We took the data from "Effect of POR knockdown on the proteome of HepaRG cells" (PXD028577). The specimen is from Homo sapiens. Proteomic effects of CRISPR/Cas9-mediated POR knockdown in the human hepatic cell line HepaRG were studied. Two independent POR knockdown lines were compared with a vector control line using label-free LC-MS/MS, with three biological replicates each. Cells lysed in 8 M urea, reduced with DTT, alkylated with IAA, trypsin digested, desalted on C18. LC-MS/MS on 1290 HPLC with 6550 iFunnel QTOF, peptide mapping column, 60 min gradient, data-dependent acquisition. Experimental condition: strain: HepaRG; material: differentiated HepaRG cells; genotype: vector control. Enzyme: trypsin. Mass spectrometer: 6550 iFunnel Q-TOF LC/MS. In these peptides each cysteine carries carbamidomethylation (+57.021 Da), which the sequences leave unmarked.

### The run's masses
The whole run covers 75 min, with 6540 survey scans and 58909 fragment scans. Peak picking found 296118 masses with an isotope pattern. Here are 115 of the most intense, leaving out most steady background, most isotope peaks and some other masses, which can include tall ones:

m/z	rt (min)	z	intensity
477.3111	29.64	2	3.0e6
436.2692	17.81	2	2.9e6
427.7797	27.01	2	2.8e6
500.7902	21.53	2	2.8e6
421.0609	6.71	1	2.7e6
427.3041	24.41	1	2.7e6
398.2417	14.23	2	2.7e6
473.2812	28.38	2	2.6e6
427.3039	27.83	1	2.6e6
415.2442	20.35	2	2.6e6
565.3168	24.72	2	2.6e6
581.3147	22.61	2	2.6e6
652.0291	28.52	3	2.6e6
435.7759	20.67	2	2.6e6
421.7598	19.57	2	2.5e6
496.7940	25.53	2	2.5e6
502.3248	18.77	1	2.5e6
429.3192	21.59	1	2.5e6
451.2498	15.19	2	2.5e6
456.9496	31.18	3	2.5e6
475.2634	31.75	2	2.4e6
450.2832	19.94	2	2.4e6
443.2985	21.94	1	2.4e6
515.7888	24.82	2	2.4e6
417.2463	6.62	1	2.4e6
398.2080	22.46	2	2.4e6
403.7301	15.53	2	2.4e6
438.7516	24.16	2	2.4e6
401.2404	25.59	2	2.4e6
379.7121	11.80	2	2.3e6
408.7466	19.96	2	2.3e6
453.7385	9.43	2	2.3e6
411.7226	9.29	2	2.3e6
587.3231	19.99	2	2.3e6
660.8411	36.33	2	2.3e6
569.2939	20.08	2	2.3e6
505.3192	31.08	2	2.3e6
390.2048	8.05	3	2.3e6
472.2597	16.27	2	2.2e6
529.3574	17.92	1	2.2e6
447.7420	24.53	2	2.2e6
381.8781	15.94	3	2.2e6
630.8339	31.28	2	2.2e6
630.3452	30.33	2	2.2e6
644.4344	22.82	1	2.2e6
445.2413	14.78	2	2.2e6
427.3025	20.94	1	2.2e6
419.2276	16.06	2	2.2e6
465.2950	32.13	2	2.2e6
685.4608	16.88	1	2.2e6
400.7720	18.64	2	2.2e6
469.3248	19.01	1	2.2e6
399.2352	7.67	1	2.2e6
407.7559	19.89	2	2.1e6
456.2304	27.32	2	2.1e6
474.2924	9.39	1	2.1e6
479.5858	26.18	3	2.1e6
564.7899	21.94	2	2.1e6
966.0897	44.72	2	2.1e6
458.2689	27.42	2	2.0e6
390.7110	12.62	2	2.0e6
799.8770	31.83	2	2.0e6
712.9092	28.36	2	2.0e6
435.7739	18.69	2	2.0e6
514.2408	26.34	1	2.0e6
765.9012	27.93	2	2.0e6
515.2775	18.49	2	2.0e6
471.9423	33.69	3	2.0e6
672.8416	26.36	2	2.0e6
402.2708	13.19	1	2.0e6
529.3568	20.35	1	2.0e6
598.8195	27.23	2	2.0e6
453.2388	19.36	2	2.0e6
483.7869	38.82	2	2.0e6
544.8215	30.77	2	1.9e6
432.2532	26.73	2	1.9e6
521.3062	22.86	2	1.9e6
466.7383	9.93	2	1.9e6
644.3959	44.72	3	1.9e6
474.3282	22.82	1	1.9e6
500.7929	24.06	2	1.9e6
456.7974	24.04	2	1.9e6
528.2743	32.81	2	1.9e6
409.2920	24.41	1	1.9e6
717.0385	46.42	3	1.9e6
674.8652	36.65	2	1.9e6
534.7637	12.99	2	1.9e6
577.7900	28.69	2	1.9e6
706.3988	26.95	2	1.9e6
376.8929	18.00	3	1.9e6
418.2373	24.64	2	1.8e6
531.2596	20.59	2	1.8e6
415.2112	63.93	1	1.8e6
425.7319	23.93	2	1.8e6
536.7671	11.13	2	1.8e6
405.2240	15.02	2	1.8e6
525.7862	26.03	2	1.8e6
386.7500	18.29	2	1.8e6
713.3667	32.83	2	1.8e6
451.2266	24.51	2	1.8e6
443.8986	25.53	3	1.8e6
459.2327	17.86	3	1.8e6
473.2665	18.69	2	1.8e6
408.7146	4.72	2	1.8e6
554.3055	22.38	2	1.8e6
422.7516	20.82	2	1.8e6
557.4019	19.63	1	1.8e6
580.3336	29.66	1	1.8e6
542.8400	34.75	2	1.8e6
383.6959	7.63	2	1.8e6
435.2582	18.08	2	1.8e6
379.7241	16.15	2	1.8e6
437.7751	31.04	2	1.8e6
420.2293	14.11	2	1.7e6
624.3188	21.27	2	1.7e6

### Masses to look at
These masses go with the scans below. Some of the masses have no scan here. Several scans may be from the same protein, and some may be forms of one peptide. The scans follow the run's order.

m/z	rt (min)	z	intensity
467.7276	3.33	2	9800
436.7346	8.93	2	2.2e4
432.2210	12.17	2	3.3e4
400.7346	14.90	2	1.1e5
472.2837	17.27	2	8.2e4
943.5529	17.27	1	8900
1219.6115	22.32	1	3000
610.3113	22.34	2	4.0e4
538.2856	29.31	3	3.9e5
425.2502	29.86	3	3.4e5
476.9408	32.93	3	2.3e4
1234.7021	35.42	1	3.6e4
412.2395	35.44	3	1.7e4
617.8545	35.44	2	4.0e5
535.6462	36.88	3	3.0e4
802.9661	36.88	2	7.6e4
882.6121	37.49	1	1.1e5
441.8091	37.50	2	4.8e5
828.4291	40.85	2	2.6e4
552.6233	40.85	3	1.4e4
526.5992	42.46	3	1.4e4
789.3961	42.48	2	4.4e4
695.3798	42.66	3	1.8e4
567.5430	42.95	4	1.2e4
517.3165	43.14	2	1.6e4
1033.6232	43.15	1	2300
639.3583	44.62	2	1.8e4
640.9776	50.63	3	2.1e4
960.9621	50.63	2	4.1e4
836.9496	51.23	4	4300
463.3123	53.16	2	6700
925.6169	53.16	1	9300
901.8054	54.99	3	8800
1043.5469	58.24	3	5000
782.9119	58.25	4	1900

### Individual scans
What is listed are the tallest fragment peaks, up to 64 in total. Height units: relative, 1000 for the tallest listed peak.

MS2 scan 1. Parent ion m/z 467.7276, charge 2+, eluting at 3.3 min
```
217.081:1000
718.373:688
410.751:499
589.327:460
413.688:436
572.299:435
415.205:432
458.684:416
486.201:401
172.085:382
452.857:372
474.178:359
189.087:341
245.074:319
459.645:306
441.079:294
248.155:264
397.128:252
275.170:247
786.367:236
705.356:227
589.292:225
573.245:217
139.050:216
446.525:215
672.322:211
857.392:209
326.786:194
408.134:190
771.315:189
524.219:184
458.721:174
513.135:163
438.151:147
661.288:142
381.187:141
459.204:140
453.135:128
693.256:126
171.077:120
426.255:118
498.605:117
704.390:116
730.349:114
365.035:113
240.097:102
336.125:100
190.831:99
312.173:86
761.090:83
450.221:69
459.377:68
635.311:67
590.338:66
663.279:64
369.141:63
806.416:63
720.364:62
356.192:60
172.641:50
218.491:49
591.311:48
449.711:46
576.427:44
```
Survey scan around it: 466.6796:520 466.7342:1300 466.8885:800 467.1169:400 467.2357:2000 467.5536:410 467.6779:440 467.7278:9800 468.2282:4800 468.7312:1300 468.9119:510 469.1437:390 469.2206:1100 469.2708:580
What each peak is: 275.170 -> y3, 589.327 -> y6, 718.373 -> y7, 217.081 -> b2, 474.178 -> b4, 573.245 -> b5, 572.299 -> y6-NH3, 415.205 -> y8-H2O^2+, 771.315 -> b8-NH3, 189.087 -> a2, 458.721 -> precursor-H2O^2+, 459.204 -> precursor-NH3^2+
ID: SEEQVSGAK
Confidence: 0.99

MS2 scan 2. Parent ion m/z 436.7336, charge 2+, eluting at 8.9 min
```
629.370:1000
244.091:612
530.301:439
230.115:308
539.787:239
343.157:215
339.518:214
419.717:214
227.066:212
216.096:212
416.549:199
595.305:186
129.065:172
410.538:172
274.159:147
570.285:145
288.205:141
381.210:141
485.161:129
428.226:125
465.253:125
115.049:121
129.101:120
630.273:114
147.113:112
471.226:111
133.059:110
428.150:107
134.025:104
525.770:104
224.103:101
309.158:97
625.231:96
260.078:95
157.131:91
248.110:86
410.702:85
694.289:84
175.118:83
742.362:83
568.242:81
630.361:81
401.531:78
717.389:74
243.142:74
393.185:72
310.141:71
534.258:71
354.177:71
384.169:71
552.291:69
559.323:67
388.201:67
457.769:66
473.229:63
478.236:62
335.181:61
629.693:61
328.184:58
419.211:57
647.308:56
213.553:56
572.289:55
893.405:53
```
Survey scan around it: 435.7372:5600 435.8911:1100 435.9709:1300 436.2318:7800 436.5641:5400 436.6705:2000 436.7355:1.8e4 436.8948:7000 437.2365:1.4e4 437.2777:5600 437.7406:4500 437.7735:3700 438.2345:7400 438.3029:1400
What each peak is: 175.118 -> y1, 288.205 -> y2, 530.301 -> y4, 629.370 -> y5, 244.091 -> b2, 343.157 -> b3, 471.226 -> b4, 227.066 -> b2-NH3, 568.242 -> b5-NH3, 216.096 -> a2, 428.226 -> precursor-NH3^2+
ID: DQVQNLR
Confidence: 0.95

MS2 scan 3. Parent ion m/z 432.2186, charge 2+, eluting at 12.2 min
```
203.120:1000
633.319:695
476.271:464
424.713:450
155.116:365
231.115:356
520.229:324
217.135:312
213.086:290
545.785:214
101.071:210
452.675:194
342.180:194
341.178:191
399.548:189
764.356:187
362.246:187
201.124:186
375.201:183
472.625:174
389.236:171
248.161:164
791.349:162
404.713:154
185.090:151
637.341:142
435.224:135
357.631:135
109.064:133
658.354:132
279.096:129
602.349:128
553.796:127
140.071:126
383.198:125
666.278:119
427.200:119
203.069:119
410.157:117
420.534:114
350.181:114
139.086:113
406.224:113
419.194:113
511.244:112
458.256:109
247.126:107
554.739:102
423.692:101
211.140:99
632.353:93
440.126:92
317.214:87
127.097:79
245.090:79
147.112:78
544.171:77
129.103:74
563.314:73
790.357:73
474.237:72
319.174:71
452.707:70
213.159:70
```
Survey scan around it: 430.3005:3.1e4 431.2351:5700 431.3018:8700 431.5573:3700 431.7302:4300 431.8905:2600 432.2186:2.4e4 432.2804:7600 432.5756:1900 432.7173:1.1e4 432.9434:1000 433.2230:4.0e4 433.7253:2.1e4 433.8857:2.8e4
What each peak is: 520.229 -> y4, 633.319 -> y5, 764.356 -> y6, 231.115 -> b2, 203.120 -> a2
ID: VMLESER
Confidence: 0.90

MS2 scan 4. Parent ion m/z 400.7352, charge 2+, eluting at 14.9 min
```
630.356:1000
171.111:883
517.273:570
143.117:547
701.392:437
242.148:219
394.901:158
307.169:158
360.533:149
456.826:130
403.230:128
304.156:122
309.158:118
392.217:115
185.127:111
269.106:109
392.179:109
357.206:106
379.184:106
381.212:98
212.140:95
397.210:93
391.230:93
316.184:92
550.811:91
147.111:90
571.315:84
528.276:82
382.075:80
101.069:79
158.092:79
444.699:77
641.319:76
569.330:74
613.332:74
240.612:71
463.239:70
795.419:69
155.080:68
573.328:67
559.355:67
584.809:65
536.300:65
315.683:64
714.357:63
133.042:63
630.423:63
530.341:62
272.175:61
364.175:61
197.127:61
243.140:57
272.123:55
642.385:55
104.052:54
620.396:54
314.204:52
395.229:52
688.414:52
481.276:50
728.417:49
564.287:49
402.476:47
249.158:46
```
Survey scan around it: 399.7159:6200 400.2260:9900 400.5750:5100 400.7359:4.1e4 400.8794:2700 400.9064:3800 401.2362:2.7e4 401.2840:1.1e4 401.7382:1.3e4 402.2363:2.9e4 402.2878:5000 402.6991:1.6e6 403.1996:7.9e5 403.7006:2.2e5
What each peak is: 304.156 -> y2, 403.230 -> y3, 517.273 -> y4, 630.356 -> y5, 315.683 -> y5^2+, 701.392 -> y6, 171.111 -> b2, 158.092 -> y1-NH3, 613.332 -> y5-NH3, 307.169 -> y5-NH3^2+, 381.212 -> b4-NH3, 143.117 -> a2, 392.217 -> precursor-NH3^2+, 185.127 -> internal AL
ID: VALNVER
Confidence: 0.99

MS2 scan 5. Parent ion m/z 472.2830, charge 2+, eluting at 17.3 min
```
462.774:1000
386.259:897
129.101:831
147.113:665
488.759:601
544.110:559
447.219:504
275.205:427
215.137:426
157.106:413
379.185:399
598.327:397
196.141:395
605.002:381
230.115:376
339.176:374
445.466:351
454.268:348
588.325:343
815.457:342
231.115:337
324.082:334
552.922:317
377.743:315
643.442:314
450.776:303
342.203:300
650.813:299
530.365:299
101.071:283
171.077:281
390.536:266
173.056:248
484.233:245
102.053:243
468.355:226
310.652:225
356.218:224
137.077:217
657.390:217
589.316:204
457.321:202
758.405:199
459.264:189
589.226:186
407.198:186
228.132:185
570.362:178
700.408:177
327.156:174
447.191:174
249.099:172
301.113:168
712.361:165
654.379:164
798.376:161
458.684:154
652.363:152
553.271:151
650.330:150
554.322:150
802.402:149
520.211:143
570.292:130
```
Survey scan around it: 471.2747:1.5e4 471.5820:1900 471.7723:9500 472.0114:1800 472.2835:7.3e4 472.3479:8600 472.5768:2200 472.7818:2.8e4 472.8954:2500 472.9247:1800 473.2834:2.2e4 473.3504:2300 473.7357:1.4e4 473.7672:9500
What each peak is: 147.113 -> y1, 275.205 -> y2, 530.365 -> y5, 643.442 -> y6, 386.259 -> y7^2+, 173.056 -> b1, 301.113 -> b2, 129.101 -> y1-H2O, 377.743 -> y7-NH3^2+, 101.071 -> immonium Q
ID: [+43.0058]-EQLAALKK
Confidence: 0.85

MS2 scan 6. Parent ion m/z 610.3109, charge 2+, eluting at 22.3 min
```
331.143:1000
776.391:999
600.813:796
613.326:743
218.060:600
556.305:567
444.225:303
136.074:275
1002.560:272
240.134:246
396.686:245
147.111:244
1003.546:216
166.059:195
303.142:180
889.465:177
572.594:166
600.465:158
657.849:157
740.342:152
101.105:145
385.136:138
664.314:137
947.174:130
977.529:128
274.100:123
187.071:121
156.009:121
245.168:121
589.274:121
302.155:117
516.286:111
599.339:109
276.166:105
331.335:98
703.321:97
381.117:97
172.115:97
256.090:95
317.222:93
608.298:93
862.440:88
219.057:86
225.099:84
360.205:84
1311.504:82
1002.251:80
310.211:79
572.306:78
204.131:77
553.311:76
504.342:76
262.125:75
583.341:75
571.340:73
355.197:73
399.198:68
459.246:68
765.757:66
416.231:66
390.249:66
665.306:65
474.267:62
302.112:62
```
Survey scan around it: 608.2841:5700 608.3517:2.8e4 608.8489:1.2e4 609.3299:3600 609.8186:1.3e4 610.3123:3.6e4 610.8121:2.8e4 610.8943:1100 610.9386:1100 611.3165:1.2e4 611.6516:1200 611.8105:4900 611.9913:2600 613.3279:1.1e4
What each peak is: 147.111 -> y1, 204.131 -> y2, 459.246 -> y5, 556.305 -> y6, 613.326 -> y7, 776.391 -> y8, 889.465 -> y9, 1002.560 -> y10, 218.060 -> b2, 331.143 -> b3, 444.225 -> b4, 664.314 -> b6, 589.274 -> b5-H2O, 303.142 -> a3, 416.231 -> a4, 101.105 -> immonium K, 136.074 -> immonium Y
ID: GCLLYGPPGTGK
Confidence: 0.99

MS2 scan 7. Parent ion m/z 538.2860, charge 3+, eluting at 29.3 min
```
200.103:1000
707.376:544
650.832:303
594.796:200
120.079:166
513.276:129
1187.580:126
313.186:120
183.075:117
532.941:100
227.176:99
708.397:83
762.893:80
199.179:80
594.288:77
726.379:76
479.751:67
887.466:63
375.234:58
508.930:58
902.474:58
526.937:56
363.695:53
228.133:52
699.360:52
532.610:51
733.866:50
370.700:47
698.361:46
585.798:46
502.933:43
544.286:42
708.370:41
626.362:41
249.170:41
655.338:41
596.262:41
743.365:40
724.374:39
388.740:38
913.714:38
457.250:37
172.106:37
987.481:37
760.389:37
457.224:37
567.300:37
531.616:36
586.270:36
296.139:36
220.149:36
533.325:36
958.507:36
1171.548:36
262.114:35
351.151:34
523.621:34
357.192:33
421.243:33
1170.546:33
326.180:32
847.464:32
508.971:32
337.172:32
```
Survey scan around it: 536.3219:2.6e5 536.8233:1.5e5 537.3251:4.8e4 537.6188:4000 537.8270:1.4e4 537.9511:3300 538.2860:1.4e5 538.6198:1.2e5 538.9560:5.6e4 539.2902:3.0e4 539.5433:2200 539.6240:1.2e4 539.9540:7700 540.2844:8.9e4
What each peak is: 513.276 -> y5, 626.362 -> y6, 370.700 -> y7^2+, 887.466 -> y8, 958.507 -> y9, 479.751 -> y9^2+, 1187.580 -> y11, 594.288 -> y11^2+, 650.832 -> y12^2+, 707.376 -> y13^2+, 200.103 -> b2, 313.186 -> b3, 655.338 -> b6, 726.379 -> b7, 987.481 -> b9, 733.866 -> b14^2+, 1170.546 -> y11-NH3, 698.361 -> y13-H2O^2+, 762.893 -> y14-NH3^2+, 183.075 -> b2-NH3, 708.370 -> b7-H2O, 172.106 -> a2, 532.610 -> precursor-NH3^3+, 199.179 -> internal II-CO, 227.176 -> internal II, 228.133 -> internal IN, 120.079 -> immonium F, 1171.548 -> y11-NH3 iso1
ID: AQIINDAFNLASAHK
Confidence: 0.99

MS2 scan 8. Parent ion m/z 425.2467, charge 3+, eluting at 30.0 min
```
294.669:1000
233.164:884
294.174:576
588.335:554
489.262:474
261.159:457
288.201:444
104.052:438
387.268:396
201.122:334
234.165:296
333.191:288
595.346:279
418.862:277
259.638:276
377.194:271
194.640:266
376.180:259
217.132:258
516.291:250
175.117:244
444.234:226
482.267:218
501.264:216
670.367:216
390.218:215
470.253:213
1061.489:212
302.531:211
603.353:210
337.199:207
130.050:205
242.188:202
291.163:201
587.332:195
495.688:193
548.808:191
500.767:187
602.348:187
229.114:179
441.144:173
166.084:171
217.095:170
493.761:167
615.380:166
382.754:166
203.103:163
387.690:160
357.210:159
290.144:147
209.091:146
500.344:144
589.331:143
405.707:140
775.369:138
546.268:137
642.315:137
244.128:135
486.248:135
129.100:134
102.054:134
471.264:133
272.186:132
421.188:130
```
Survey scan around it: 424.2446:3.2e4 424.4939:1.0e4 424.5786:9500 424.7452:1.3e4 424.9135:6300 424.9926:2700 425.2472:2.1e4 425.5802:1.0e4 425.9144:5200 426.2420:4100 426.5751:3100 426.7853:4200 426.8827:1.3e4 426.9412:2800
What each peak is: 175.117 -> y1, 288.201 -> y2, 387.268 -> y3, 500.344 -> y4, 615.380 -> y5, 546.268 -> b4, 387.690 -> b6^2+, 444.234 -> b7^2+, 493.761 -> b8^2+, 642.315 -> b5-NH3, 102.054 -> immonium E
ID: YRPELDLVLR
Confidence: 0.90

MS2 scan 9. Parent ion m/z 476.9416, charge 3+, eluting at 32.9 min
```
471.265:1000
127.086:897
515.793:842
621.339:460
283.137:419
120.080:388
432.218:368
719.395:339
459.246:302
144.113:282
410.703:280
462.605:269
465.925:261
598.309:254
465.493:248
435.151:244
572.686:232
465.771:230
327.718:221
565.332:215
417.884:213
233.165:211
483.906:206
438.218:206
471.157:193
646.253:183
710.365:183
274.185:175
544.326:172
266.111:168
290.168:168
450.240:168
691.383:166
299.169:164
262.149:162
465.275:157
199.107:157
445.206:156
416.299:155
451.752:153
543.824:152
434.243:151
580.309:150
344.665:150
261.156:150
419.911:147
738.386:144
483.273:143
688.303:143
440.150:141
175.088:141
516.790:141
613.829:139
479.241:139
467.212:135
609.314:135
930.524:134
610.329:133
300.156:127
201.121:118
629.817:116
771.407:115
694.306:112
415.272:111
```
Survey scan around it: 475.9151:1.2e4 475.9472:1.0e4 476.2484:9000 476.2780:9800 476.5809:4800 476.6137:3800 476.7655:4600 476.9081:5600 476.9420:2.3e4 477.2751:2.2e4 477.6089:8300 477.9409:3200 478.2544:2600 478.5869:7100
What each peak is: 459.246 -> y3, 719.395 -> y5, 465.275 -> y7^2+, 515.793 -> y8^2+, 565.332 -> y9^2+, 299.169 -> b5^2+, 283.137 -> b2-NH3, 580.309 -> b5-NH3, 290.168 -> b5-H2O^2+, 144.113 -> a1, 471.265 -> precursor-NH3^3+, 120.080 -> immonium F
ID: K[+43.0058]QVTPLFIHFR
Confidence: 0.90

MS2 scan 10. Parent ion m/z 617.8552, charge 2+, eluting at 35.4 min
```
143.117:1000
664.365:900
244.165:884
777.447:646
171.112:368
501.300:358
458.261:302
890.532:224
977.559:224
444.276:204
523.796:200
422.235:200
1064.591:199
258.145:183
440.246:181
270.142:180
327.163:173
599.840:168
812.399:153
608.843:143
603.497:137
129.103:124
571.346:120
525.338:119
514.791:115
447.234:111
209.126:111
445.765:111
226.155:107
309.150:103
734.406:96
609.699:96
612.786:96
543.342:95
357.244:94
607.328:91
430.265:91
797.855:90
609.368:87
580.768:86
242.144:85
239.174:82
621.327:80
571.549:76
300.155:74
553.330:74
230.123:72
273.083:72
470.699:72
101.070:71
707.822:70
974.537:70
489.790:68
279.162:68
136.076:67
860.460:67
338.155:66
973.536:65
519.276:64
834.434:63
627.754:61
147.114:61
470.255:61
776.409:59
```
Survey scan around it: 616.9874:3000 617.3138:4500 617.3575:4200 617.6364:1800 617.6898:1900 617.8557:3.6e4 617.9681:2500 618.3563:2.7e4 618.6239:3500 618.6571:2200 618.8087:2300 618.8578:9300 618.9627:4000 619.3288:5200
What each peak is: 147.114 -> y1, 244.165 -> y2, 357.244 -> y3, 444.276 -> y4, 501.300 -> y5, 664.365 -> y6, 777.447 -> y7, 890.532 -> y8, 445.765 -> y8^2+, 977.559 -> y9, 1064.591 -> y10, 171.112 -> b2, 258.145 -> b3, 458.261 -> b5, 571.346 -> b6, 734.406 -> b7, 129.103 -> y1-H2O, 226.155 -> y2-H2O, 523.796 -> y10-H2O^2+, 327.163 -> b4-H2O, 440.246 -> b5-H2O, 553.330 -> b6-H2O, 860.460 -> b9-H2O, 973.536 -> b10-H2O, 143.117 -> a2, 430.265 -> a5, 608.843 -> precursor-H2O^2+, 136.076 -> immonium Y, 974.537 -> b10-H2O iso1
ID: GLSSLLYGSIPK
Confidence: 0.99

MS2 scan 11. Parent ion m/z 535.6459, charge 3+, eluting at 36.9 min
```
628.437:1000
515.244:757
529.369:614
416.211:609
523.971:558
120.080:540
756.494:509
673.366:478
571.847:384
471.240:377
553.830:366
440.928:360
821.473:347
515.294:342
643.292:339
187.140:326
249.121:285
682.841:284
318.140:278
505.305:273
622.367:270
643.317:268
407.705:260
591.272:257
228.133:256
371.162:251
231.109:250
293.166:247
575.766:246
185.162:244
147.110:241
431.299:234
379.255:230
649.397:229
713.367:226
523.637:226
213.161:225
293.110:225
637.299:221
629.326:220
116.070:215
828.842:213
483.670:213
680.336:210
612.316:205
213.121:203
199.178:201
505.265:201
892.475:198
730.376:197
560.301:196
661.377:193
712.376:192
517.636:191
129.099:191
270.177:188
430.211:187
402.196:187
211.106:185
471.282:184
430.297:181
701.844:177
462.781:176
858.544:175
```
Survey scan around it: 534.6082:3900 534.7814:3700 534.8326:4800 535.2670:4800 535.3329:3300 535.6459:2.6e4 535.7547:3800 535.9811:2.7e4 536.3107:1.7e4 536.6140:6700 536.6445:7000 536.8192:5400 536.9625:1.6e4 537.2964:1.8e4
What each peak is: 430.297 -> y4, 529.369 -> y5, 628.437 -> y6, 756.494 -> y7, 571.847 -> y11^2+, 622.367 -> y12^2+, 249.121 -> b2, 560.301 -> b5, 471.282 -> y9-NH3^2+, 231.109 -> b2-H2O, 629.326 -> b6-H2O, 730.376 -> b7-H2O, 515.244 -> internal PSTTQ, 120.080 -> immonium F
ID: FTITPSTTQVVGILK
Confidence: 0.99

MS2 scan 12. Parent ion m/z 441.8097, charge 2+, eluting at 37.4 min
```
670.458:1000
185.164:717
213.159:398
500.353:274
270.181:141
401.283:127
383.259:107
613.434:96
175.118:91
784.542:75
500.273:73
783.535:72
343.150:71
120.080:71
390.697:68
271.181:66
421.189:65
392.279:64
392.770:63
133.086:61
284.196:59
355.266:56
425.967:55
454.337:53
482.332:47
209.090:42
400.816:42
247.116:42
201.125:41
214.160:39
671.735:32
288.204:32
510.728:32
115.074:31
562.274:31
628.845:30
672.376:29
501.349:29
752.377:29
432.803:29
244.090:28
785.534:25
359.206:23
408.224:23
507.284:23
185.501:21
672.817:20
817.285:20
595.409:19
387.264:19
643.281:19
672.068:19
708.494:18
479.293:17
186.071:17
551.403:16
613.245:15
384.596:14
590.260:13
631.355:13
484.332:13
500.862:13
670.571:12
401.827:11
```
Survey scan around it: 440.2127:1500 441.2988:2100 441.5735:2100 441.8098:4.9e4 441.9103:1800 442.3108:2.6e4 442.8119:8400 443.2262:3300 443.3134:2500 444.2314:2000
What each peak is: 175.118 -> y1, 288.204 -> y2, 401.283 -> y3, 500.353 -> y4, 613.434 -> y5, 670.458 -> y6, 783.535 -> y7, 392.279 -> y7^2+, 213.159 -> b2, 270.181 -> b3, 383.259 -> b4, 482.332 -> b5, 595.409 -> b6, 708.494 -> b7, 271.181 -> y2-NH3, 185.164 -> a2, 355.266 -> a4, 454.337 -> a5, 432.803 -> precursor-H2O^2+, 284.196 -> internal LGL, 214.160 -> b2 iso1
ID: VLGLVLLR
Confidence: 0.99

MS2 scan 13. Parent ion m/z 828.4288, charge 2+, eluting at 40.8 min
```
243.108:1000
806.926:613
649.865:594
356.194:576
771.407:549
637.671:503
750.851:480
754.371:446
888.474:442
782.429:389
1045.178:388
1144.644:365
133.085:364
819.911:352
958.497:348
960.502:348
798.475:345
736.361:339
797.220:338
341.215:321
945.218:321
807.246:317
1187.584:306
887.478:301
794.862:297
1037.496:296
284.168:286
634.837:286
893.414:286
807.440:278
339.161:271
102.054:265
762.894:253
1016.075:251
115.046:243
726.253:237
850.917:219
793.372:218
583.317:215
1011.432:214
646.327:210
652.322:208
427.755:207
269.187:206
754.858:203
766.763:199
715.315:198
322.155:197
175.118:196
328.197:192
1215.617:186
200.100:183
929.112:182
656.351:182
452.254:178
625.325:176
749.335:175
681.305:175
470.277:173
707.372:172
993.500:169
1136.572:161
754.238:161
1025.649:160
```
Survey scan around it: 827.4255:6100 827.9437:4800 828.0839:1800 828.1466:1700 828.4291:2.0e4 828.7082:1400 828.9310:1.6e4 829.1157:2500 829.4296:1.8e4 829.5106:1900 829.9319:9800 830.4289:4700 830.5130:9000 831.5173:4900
Compared with scan 7, this peptide measures about 43.01 Da heavier. Shared peaks include scan 7's y8, y9, y11 and y13^2+. Shifted by that mass: scan 7's b2 to 243.108, b3 to 356.194.
What each peak is: 284.168 -> y2, 887.478 -> y8, 958.497 -> y9, 1187.584 -> y11, 707.372 -> y13^2+, 771.407 -> y14^2+, 243.108 -> b2, 356.194 -> b3, 583.317 -> b5, 762.894 -> y14-NH3^2+, 339.161 -> b3-NH3, 452.254 -> b4-NH3, 328.197 -> a3, 819.911 -> precursor-NH3^2+, 341.215 -> internal IIN
ID: [+43.0058]-AQIINDAFNLASAHK
Confidence: 0.85

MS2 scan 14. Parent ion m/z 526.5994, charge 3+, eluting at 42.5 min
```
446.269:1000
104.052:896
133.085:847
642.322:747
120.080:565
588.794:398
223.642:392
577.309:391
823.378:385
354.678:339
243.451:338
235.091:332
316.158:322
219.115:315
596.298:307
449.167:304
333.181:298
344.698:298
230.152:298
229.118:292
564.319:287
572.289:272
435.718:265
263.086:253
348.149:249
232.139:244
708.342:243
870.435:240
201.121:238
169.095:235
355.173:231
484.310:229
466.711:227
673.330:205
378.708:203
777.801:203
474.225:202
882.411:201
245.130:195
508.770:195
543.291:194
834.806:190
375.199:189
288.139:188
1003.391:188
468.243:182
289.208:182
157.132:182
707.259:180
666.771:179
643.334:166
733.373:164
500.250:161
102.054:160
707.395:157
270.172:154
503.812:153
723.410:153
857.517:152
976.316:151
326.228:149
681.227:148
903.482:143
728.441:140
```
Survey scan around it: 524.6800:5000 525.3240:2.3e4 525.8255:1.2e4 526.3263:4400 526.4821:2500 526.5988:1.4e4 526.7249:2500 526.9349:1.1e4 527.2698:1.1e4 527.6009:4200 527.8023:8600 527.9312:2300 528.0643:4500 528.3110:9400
What each peak is: 232.139 -> y2, 333.181 -> y3, 446.269 -> y4, 223.642 -> y4^2+, 577.309 -> y5, 708.342 -> y6, 354.678 -> y6^2+, 823.378 -> y7, 500.250 -> b5, 642.322 -> b7, 870.435 -> b9, 316.158 -> y3-NH3, 219.115 -> a2, 468.243 -> internal PAALD, 104.052 -> immonium M
ID: M[+15.9949]VGVPAALDMMLTGR
Confidence: 0.90
Next best: MVGVP[+15.9949]AALDMMLTGR (0.05)
The fragments leave the site open.

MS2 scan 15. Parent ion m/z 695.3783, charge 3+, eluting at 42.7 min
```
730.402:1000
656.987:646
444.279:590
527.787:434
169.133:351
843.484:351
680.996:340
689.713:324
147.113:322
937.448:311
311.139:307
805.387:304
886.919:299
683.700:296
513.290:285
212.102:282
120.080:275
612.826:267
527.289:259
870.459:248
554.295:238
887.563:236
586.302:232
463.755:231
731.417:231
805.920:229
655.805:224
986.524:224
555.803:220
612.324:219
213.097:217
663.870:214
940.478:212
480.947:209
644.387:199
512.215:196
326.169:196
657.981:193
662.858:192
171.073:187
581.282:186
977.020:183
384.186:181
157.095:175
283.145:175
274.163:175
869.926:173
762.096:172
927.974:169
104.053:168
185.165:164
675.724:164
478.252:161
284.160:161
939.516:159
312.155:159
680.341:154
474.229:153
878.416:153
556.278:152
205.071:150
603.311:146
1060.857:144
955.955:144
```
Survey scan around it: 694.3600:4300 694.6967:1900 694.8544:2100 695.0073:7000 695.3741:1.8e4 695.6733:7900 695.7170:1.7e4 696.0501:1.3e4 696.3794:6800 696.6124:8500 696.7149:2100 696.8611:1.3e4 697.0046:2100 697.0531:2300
What each peak is: 147.113 -> y1, 444.279 -> y4, 730.402 -> y7, 843.484 -> y8, 527.289 -> b10^2+, 977.020 -> y19-H2O^2+, 612.324 -> b12-H2O^2+, 689.713 -> precursor-NH3^3+, 384.186 -> internal SAQP, 120.080 -> immonium F, 612.826 -> b12-H2O^2+ iso1
ID: LGFDTLHGLVSTLSAQPSLK
Confidence: 0.90

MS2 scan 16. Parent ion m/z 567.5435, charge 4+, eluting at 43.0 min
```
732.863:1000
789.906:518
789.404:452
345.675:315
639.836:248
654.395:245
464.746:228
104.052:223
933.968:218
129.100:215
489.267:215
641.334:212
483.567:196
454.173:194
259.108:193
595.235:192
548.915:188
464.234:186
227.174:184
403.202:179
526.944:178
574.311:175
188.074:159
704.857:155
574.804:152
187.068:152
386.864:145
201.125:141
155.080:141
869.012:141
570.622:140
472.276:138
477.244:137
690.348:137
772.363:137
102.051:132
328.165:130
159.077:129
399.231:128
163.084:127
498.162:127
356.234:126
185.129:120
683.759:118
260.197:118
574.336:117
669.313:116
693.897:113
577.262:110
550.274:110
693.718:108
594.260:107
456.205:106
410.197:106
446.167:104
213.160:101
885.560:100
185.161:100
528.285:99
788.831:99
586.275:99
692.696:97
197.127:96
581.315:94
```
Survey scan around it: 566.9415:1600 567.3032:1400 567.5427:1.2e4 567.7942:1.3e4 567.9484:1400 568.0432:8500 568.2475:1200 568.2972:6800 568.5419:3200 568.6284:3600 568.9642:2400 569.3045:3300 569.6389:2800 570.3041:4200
What each peak is: 260.197 -> y2, 574.311 -> y10^2+, 639.836 -> y11^2+, 732.863 -> y13^2+, 789.404 -> y14^2+, 933.968 -> y17^2+, 690.348 -> b7, 403.202 -> internal ISAM, 104.052 -> immonium M, 789.906 -> y14^2+ iso1
ID: SSLISAMLGEMENVHGHITIK
Confidence: 0.90

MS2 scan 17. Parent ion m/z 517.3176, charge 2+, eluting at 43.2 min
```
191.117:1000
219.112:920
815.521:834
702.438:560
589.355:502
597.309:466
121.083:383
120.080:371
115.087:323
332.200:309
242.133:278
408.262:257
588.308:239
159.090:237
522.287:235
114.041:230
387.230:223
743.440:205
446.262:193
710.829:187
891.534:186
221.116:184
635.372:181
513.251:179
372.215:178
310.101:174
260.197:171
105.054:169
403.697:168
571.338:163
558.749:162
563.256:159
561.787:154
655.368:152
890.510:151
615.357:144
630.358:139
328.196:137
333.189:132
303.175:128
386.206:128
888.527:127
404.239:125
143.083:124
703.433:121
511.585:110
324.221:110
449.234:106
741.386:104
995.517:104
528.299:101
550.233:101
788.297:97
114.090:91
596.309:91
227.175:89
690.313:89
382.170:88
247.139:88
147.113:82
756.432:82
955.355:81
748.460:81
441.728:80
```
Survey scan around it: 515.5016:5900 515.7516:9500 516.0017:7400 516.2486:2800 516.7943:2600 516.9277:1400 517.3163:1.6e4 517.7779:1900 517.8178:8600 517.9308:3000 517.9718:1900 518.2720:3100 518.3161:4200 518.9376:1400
What each peak is: 147.113 -> y1, 260.197 -> y2, 589.355 -> y5, 702.438 -> y6, 815.521 -> y7, 408.262 -> y7^2+, 219.112 -> b2, 332.200 -> b3, 571.338 -> y5-H2O, 756.432 -> b7-H2O, 191.117 -> a2, 120.080 -> immonium F
ID: AFLLESLLK
Confidence: 0.99

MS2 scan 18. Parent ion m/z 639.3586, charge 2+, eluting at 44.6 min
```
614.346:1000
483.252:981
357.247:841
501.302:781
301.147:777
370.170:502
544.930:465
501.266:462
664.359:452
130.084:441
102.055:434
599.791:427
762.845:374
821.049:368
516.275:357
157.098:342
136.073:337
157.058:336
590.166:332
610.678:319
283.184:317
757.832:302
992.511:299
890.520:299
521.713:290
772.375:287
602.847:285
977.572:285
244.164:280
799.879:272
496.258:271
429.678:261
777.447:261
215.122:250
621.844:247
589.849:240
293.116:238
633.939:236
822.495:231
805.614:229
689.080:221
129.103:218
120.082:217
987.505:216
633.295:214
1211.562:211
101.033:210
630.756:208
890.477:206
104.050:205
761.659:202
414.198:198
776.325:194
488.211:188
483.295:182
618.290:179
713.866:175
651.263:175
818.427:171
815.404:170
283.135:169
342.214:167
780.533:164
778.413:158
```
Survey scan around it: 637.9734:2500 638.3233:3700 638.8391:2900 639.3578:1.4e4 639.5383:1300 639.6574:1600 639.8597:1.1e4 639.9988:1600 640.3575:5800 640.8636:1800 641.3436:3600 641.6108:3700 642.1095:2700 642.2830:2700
Against scan 10, this peptide measures about 43.01 Da heavier. Recurring here: that scan's y2, y3, y5, y6, y7, y8 and y9. Shifted by that mass: scan 10's b3 to 301.147, b5 to 501.266, b6 to 614.346.
What each peak is: 244.164 -> y2, 357.247 -> y3, 501.302 -> y5, 664.359 -> y6, 777.447 -> y7, 890.520 -> y8, 977.572 -> y9, 101.033 -> b1, 301.147 -> b3, 501.266 -> b5, 614.346 -> b6, 130.084 -> y1-NH3, 483.295 -> y5-H2O, 283.135 -> b3-H2O, 370.170 -> b4-H2O, 483.252 -> b5-H2O, 136.073 -> immonium Y
ID: [+43.0058]-GLSSLLYGSIPK
Confidence: 0.90

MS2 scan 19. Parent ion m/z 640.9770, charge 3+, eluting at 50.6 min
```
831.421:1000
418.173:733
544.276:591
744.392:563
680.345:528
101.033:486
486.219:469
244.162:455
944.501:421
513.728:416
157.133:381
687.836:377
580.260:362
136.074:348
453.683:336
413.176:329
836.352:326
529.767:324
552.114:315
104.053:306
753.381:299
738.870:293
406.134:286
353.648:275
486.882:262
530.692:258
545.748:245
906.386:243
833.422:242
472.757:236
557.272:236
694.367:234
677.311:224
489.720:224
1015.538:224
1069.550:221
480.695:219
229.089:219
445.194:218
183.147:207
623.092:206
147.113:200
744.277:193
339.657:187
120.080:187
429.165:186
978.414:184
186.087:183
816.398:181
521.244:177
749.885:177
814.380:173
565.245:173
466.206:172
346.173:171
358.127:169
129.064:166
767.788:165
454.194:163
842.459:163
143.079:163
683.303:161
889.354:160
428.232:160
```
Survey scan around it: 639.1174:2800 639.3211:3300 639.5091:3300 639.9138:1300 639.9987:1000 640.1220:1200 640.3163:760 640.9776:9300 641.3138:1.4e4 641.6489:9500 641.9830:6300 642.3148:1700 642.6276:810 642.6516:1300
What each peak is: 147.113 -> y1, 544.276 -> y4, 744.392 -> y6, 831.421 -> y7, 944.501 -> y8, 472.757 -> y8^2+, 1015.538 -> y9, 749.885 -> y13^2+, 906.386 -> b7, 1069.550 -> y10-NH3, 889.354 -> b7-NH3, 104.053 -> immonium M, 120.080 -> immonium F, 136.074 -> immonium Y
ID: QYMPWEAALSSLSYFK
Confidence: 0.90

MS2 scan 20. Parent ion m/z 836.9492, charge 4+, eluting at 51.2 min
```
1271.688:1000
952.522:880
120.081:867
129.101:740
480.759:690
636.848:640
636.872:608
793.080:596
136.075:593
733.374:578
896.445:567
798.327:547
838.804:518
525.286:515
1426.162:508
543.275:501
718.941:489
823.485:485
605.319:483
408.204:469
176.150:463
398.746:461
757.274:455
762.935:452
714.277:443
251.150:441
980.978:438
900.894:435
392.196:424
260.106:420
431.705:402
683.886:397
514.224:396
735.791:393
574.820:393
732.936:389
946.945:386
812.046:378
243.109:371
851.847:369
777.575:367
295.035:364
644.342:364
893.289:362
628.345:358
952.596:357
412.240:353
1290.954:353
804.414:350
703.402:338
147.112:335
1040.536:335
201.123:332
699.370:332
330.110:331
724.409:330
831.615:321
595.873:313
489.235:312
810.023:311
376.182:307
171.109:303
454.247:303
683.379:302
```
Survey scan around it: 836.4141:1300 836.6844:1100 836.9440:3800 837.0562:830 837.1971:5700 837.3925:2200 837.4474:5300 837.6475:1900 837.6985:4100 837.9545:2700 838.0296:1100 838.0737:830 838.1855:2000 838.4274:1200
What each peak is: 147.112 -> y1, 605.319 -> y6, 733.374 -> y7, 480.759 -> y9^2+, 1271.688 -> y12, 251.150 -> b2, 724.409 -> b6, 823.485 -> b7, 412.240 -> b7^2+, 952.522 -> b8, 525.286 -> b9^2+, 574.820 -> b10^2+, 980.978 -> b17^2+, 129.101 -> y1-H2O, 683.886 -> y13-H2O^2+, 376.182 -> internal FVE, 392.196 -> internal MFI, 120.081 -> immonium F, 136.075 -> immonium Y
ID: LHLVNFVEPVGLNYSMFIPTLLNQGTTAQK
Confidence: 0.90

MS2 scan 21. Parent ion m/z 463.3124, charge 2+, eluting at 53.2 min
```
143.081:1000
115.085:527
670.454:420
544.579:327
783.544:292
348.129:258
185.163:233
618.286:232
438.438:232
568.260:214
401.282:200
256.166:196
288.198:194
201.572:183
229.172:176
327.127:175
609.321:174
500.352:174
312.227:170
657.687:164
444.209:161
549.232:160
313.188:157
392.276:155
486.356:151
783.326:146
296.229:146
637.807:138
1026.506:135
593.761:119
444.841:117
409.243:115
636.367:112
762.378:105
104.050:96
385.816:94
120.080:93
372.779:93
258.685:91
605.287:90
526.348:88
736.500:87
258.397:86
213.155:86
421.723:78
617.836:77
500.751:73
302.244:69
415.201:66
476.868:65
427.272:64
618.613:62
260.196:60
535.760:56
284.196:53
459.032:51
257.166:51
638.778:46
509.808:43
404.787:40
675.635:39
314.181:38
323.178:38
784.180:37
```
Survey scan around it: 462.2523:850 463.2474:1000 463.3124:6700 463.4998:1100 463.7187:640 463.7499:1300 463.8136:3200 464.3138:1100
Against scan 12, this peptide measures about 43.01 Da heavier. The peaks in common include scan 12's y2, y3, y4, y6, y7 and y7^2+. Moved by the same mass: scan 12's b2 to 256.166, b3 to 313.188.
What each peak is: 288.198 -> y2, 401.282 -> y3, 500.352 -> y4, 670.454 -> y6, 783.544 -> y7, 392.276 -> y7^2+, 143.081 -> b1, 256.166 -> b2, 313.188 -> b3, 115.085 -> a1, 284.196 -> internal LGL
ID: [+43.0058]-VLGLVLLR
Confidence: 0.85

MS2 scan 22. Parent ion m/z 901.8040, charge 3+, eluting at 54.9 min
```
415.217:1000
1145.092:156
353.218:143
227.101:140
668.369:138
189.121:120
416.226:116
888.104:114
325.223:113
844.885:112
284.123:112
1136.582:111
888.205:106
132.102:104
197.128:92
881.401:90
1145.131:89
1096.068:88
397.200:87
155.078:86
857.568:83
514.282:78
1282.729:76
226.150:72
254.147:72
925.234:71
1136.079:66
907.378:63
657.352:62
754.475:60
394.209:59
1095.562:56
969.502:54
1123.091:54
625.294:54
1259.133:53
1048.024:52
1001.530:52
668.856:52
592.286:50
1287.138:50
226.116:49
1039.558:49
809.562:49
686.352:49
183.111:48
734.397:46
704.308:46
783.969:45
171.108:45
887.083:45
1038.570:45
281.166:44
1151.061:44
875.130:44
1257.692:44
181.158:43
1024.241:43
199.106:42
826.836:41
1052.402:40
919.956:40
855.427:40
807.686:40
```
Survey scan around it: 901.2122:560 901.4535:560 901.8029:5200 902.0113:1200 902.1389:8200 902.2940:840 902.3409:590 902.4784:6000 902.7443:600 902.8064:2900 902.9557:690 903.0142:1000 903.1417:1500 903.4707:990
What each peak is: 132.102 -> y1, 189.121 -> y2, 415.217 -> y4, 514.282 -> y5, 155.078 -> b2, 254.147 -> b3, 353.218 -> b4, 668.369 -> b7, 1038.570 -> b10, 1095.562 -> b21^2+, 1145.092 -> b22^2+, 397.200 -> y4-H2O, 1136.079 -> b22-H2O^2+, 226.150 -> a3, 325.223 -> a4, 284.123 -> internal PEG, 1096.068 -> b21^2+ iso1, 1136.582 -> b22-H2O^2+ iso1
ID: GPVVPAFALWDGELLTHSGLEVPEGL
Confidence: 0.90

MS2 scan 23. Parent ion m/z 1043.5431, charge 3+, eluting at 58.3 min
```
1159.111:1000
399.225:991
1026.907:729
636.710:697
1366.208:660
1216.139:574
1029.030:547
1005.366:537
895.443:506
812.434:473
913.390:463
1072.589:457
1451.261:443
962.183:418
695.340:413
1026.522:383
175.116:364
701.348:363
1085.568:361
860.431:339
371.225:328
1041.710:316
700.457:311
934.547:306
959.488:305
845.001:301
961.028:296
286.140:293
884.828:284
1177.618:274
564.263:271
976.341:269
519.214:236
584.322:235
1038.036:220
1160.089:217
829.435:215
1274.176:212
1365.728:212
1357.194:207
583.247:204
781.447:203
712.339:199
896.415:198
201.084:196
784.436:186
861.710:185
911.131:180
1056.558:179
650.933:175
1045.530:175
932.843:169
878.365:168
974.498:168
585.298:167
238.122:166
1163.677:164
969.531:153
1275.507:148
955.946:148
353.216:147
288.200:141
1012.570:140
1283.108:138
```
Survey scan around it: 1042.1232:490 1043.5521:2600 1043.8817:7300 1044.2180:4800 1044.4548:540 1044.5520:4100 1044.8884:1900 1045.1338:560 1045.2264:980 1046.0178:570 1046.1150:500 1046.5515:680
What each peak is: 895.443 -> y17^2+, 1029.030 -> y20^2+, 1085.568 -> y21^2+, 1159.111 -> y22^2+, 1365.728 -> y25^2+, 286.140 -> b3, 399.225 -> b4, 585.298 -> b5, 812.434 -> b7, 959.488 -> b8, 1072.589 -> b9, 1357.194 -> y25-NH3^2+, 784.436 -> a7
ID: VEGLWNLFLPAVSGLSHVDYALIAEETGK
Confidence: 0.90

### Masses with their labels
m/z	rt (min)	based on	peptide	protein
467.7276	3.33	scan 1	SEEQVSGAK	HACL1
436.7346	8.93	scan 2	DQVQNLR	ABCC2
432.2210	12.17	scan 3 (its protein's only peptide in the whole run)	VMLESER	MIA3 (rests on one peptide)
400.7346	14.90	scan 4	VALNVER	SPRYD4
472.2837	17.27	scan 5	[+43.0058]-EQLAALKK	ATP5IF1
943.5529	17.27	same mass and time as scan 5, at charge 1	[+43.0058]-EQLAALKK	ATP5IF1
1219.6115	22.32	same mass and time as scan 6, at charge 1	GCLLYGPPGTGK	PSMC6
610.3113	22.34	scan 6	GCLLYGPPGTGK	PSMC6
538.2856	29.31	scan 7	AQIINDAFNLASAHK	ANPEP
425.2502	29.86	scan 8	YRPELDLVLR	ABCC2
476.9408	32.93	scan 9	K[+43.0058]QVTPLFIHFR	ANPEP
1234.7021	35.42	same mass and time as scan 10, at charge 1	GLSSLLYGSIPK	SLC25A1
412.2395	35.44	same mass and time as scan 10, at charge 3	GLSSLLYGSIPK	SLC25A1
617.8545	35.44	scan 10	GLSSLLYGSIPK	SLC25A1
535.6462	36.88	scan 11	FTITPSTTQVVGILK	CAPZA2
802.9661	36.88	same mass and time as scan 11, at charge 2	FTITPSTTQVVGILK	CAPZA2
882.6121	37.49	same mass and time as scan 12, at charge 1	VLGLVLLR	SNRPB (or a close relative)
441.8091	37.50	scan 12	VLGLVLLR	SNRPB (or a close relative)
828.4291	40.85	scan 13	[+43.0058]-AQIINDAFNLASAHK	ANPEP
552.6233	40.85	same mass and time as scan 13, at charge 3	[+43.0058]-AQIINDAFNLASAHK	ANPEP
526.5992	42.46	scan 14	M[+15.9949]VGVPAALDMMLTGR (site uncertain)	HADHA
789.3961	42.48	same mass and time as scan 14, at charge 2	M[+15.9949]VGVPAALDMMLTGR (site uncertain)	HADHA
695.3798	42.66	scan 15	LGFDTLHGLVSTLSAQPSLK	MLXIPL
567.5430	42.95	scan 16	SSLISAMLGEMENVHGHITIK	ABCC2
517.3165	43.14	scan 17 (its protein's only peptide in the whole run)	AFLLESLLK	CHAMP1 (rests on one peptide)
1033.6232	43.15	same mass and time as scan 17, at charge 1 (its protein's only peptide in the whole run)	AFLLESLLK	CHAMP1 (rests on one peptide)
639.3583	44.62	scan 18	[+43.0058]-GLSSLLYGSIPK	SLC25A1
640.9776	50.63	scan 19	QYMPWEAALSSLSYFK	ANPEP
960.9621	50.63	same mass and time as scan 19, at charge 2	QYMPWEAALSSLSYFK	ANPEP
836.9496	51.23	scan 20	LHLVNFVEPVGLNYSMFIPTLLNQGTTAQK	ACOX1
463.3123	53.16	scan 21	[+43.0058]-VLGLVLLR	SNRPB (or a close relative)
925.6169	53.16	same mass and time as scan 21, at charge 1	[+43.0058]-VLGLVLLR	SNRPB (or a close relative)
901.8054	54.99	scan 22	GPVVPAFALWDGELLTHSGLEVPEGL	SPRYD4
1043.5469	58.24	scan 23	VEGLWNLFLPAVSGLSHVDYALIAEETGK	ACAD11
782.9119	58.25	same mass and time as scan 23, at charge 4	VEGLWNLFLPAVSGLSHVDYALIAEETGK	ACAD11

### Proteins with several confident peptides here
- Scans 2, 8 and 16: 3 peptides of ATP-binding cassette sub-family C member 2 (ABCC2, Q92887). These scans cover residues 523-529, 678-698 and 1309-1318 of its 1545 residues.
- Scans 4 and 22: 2 peptides of SPRY domain-containing protein 4 (SPRYD4, Q8WW59). These scans cover residues 64-70 and 182-207 of its 207 residues.
- Scans 7, 9, 13 and 19: 3 peptides of Aminopeptidase N (ANPEP, P15144). These scans cover residues 659-673, 691-706 and 724-734 of its 967 residues.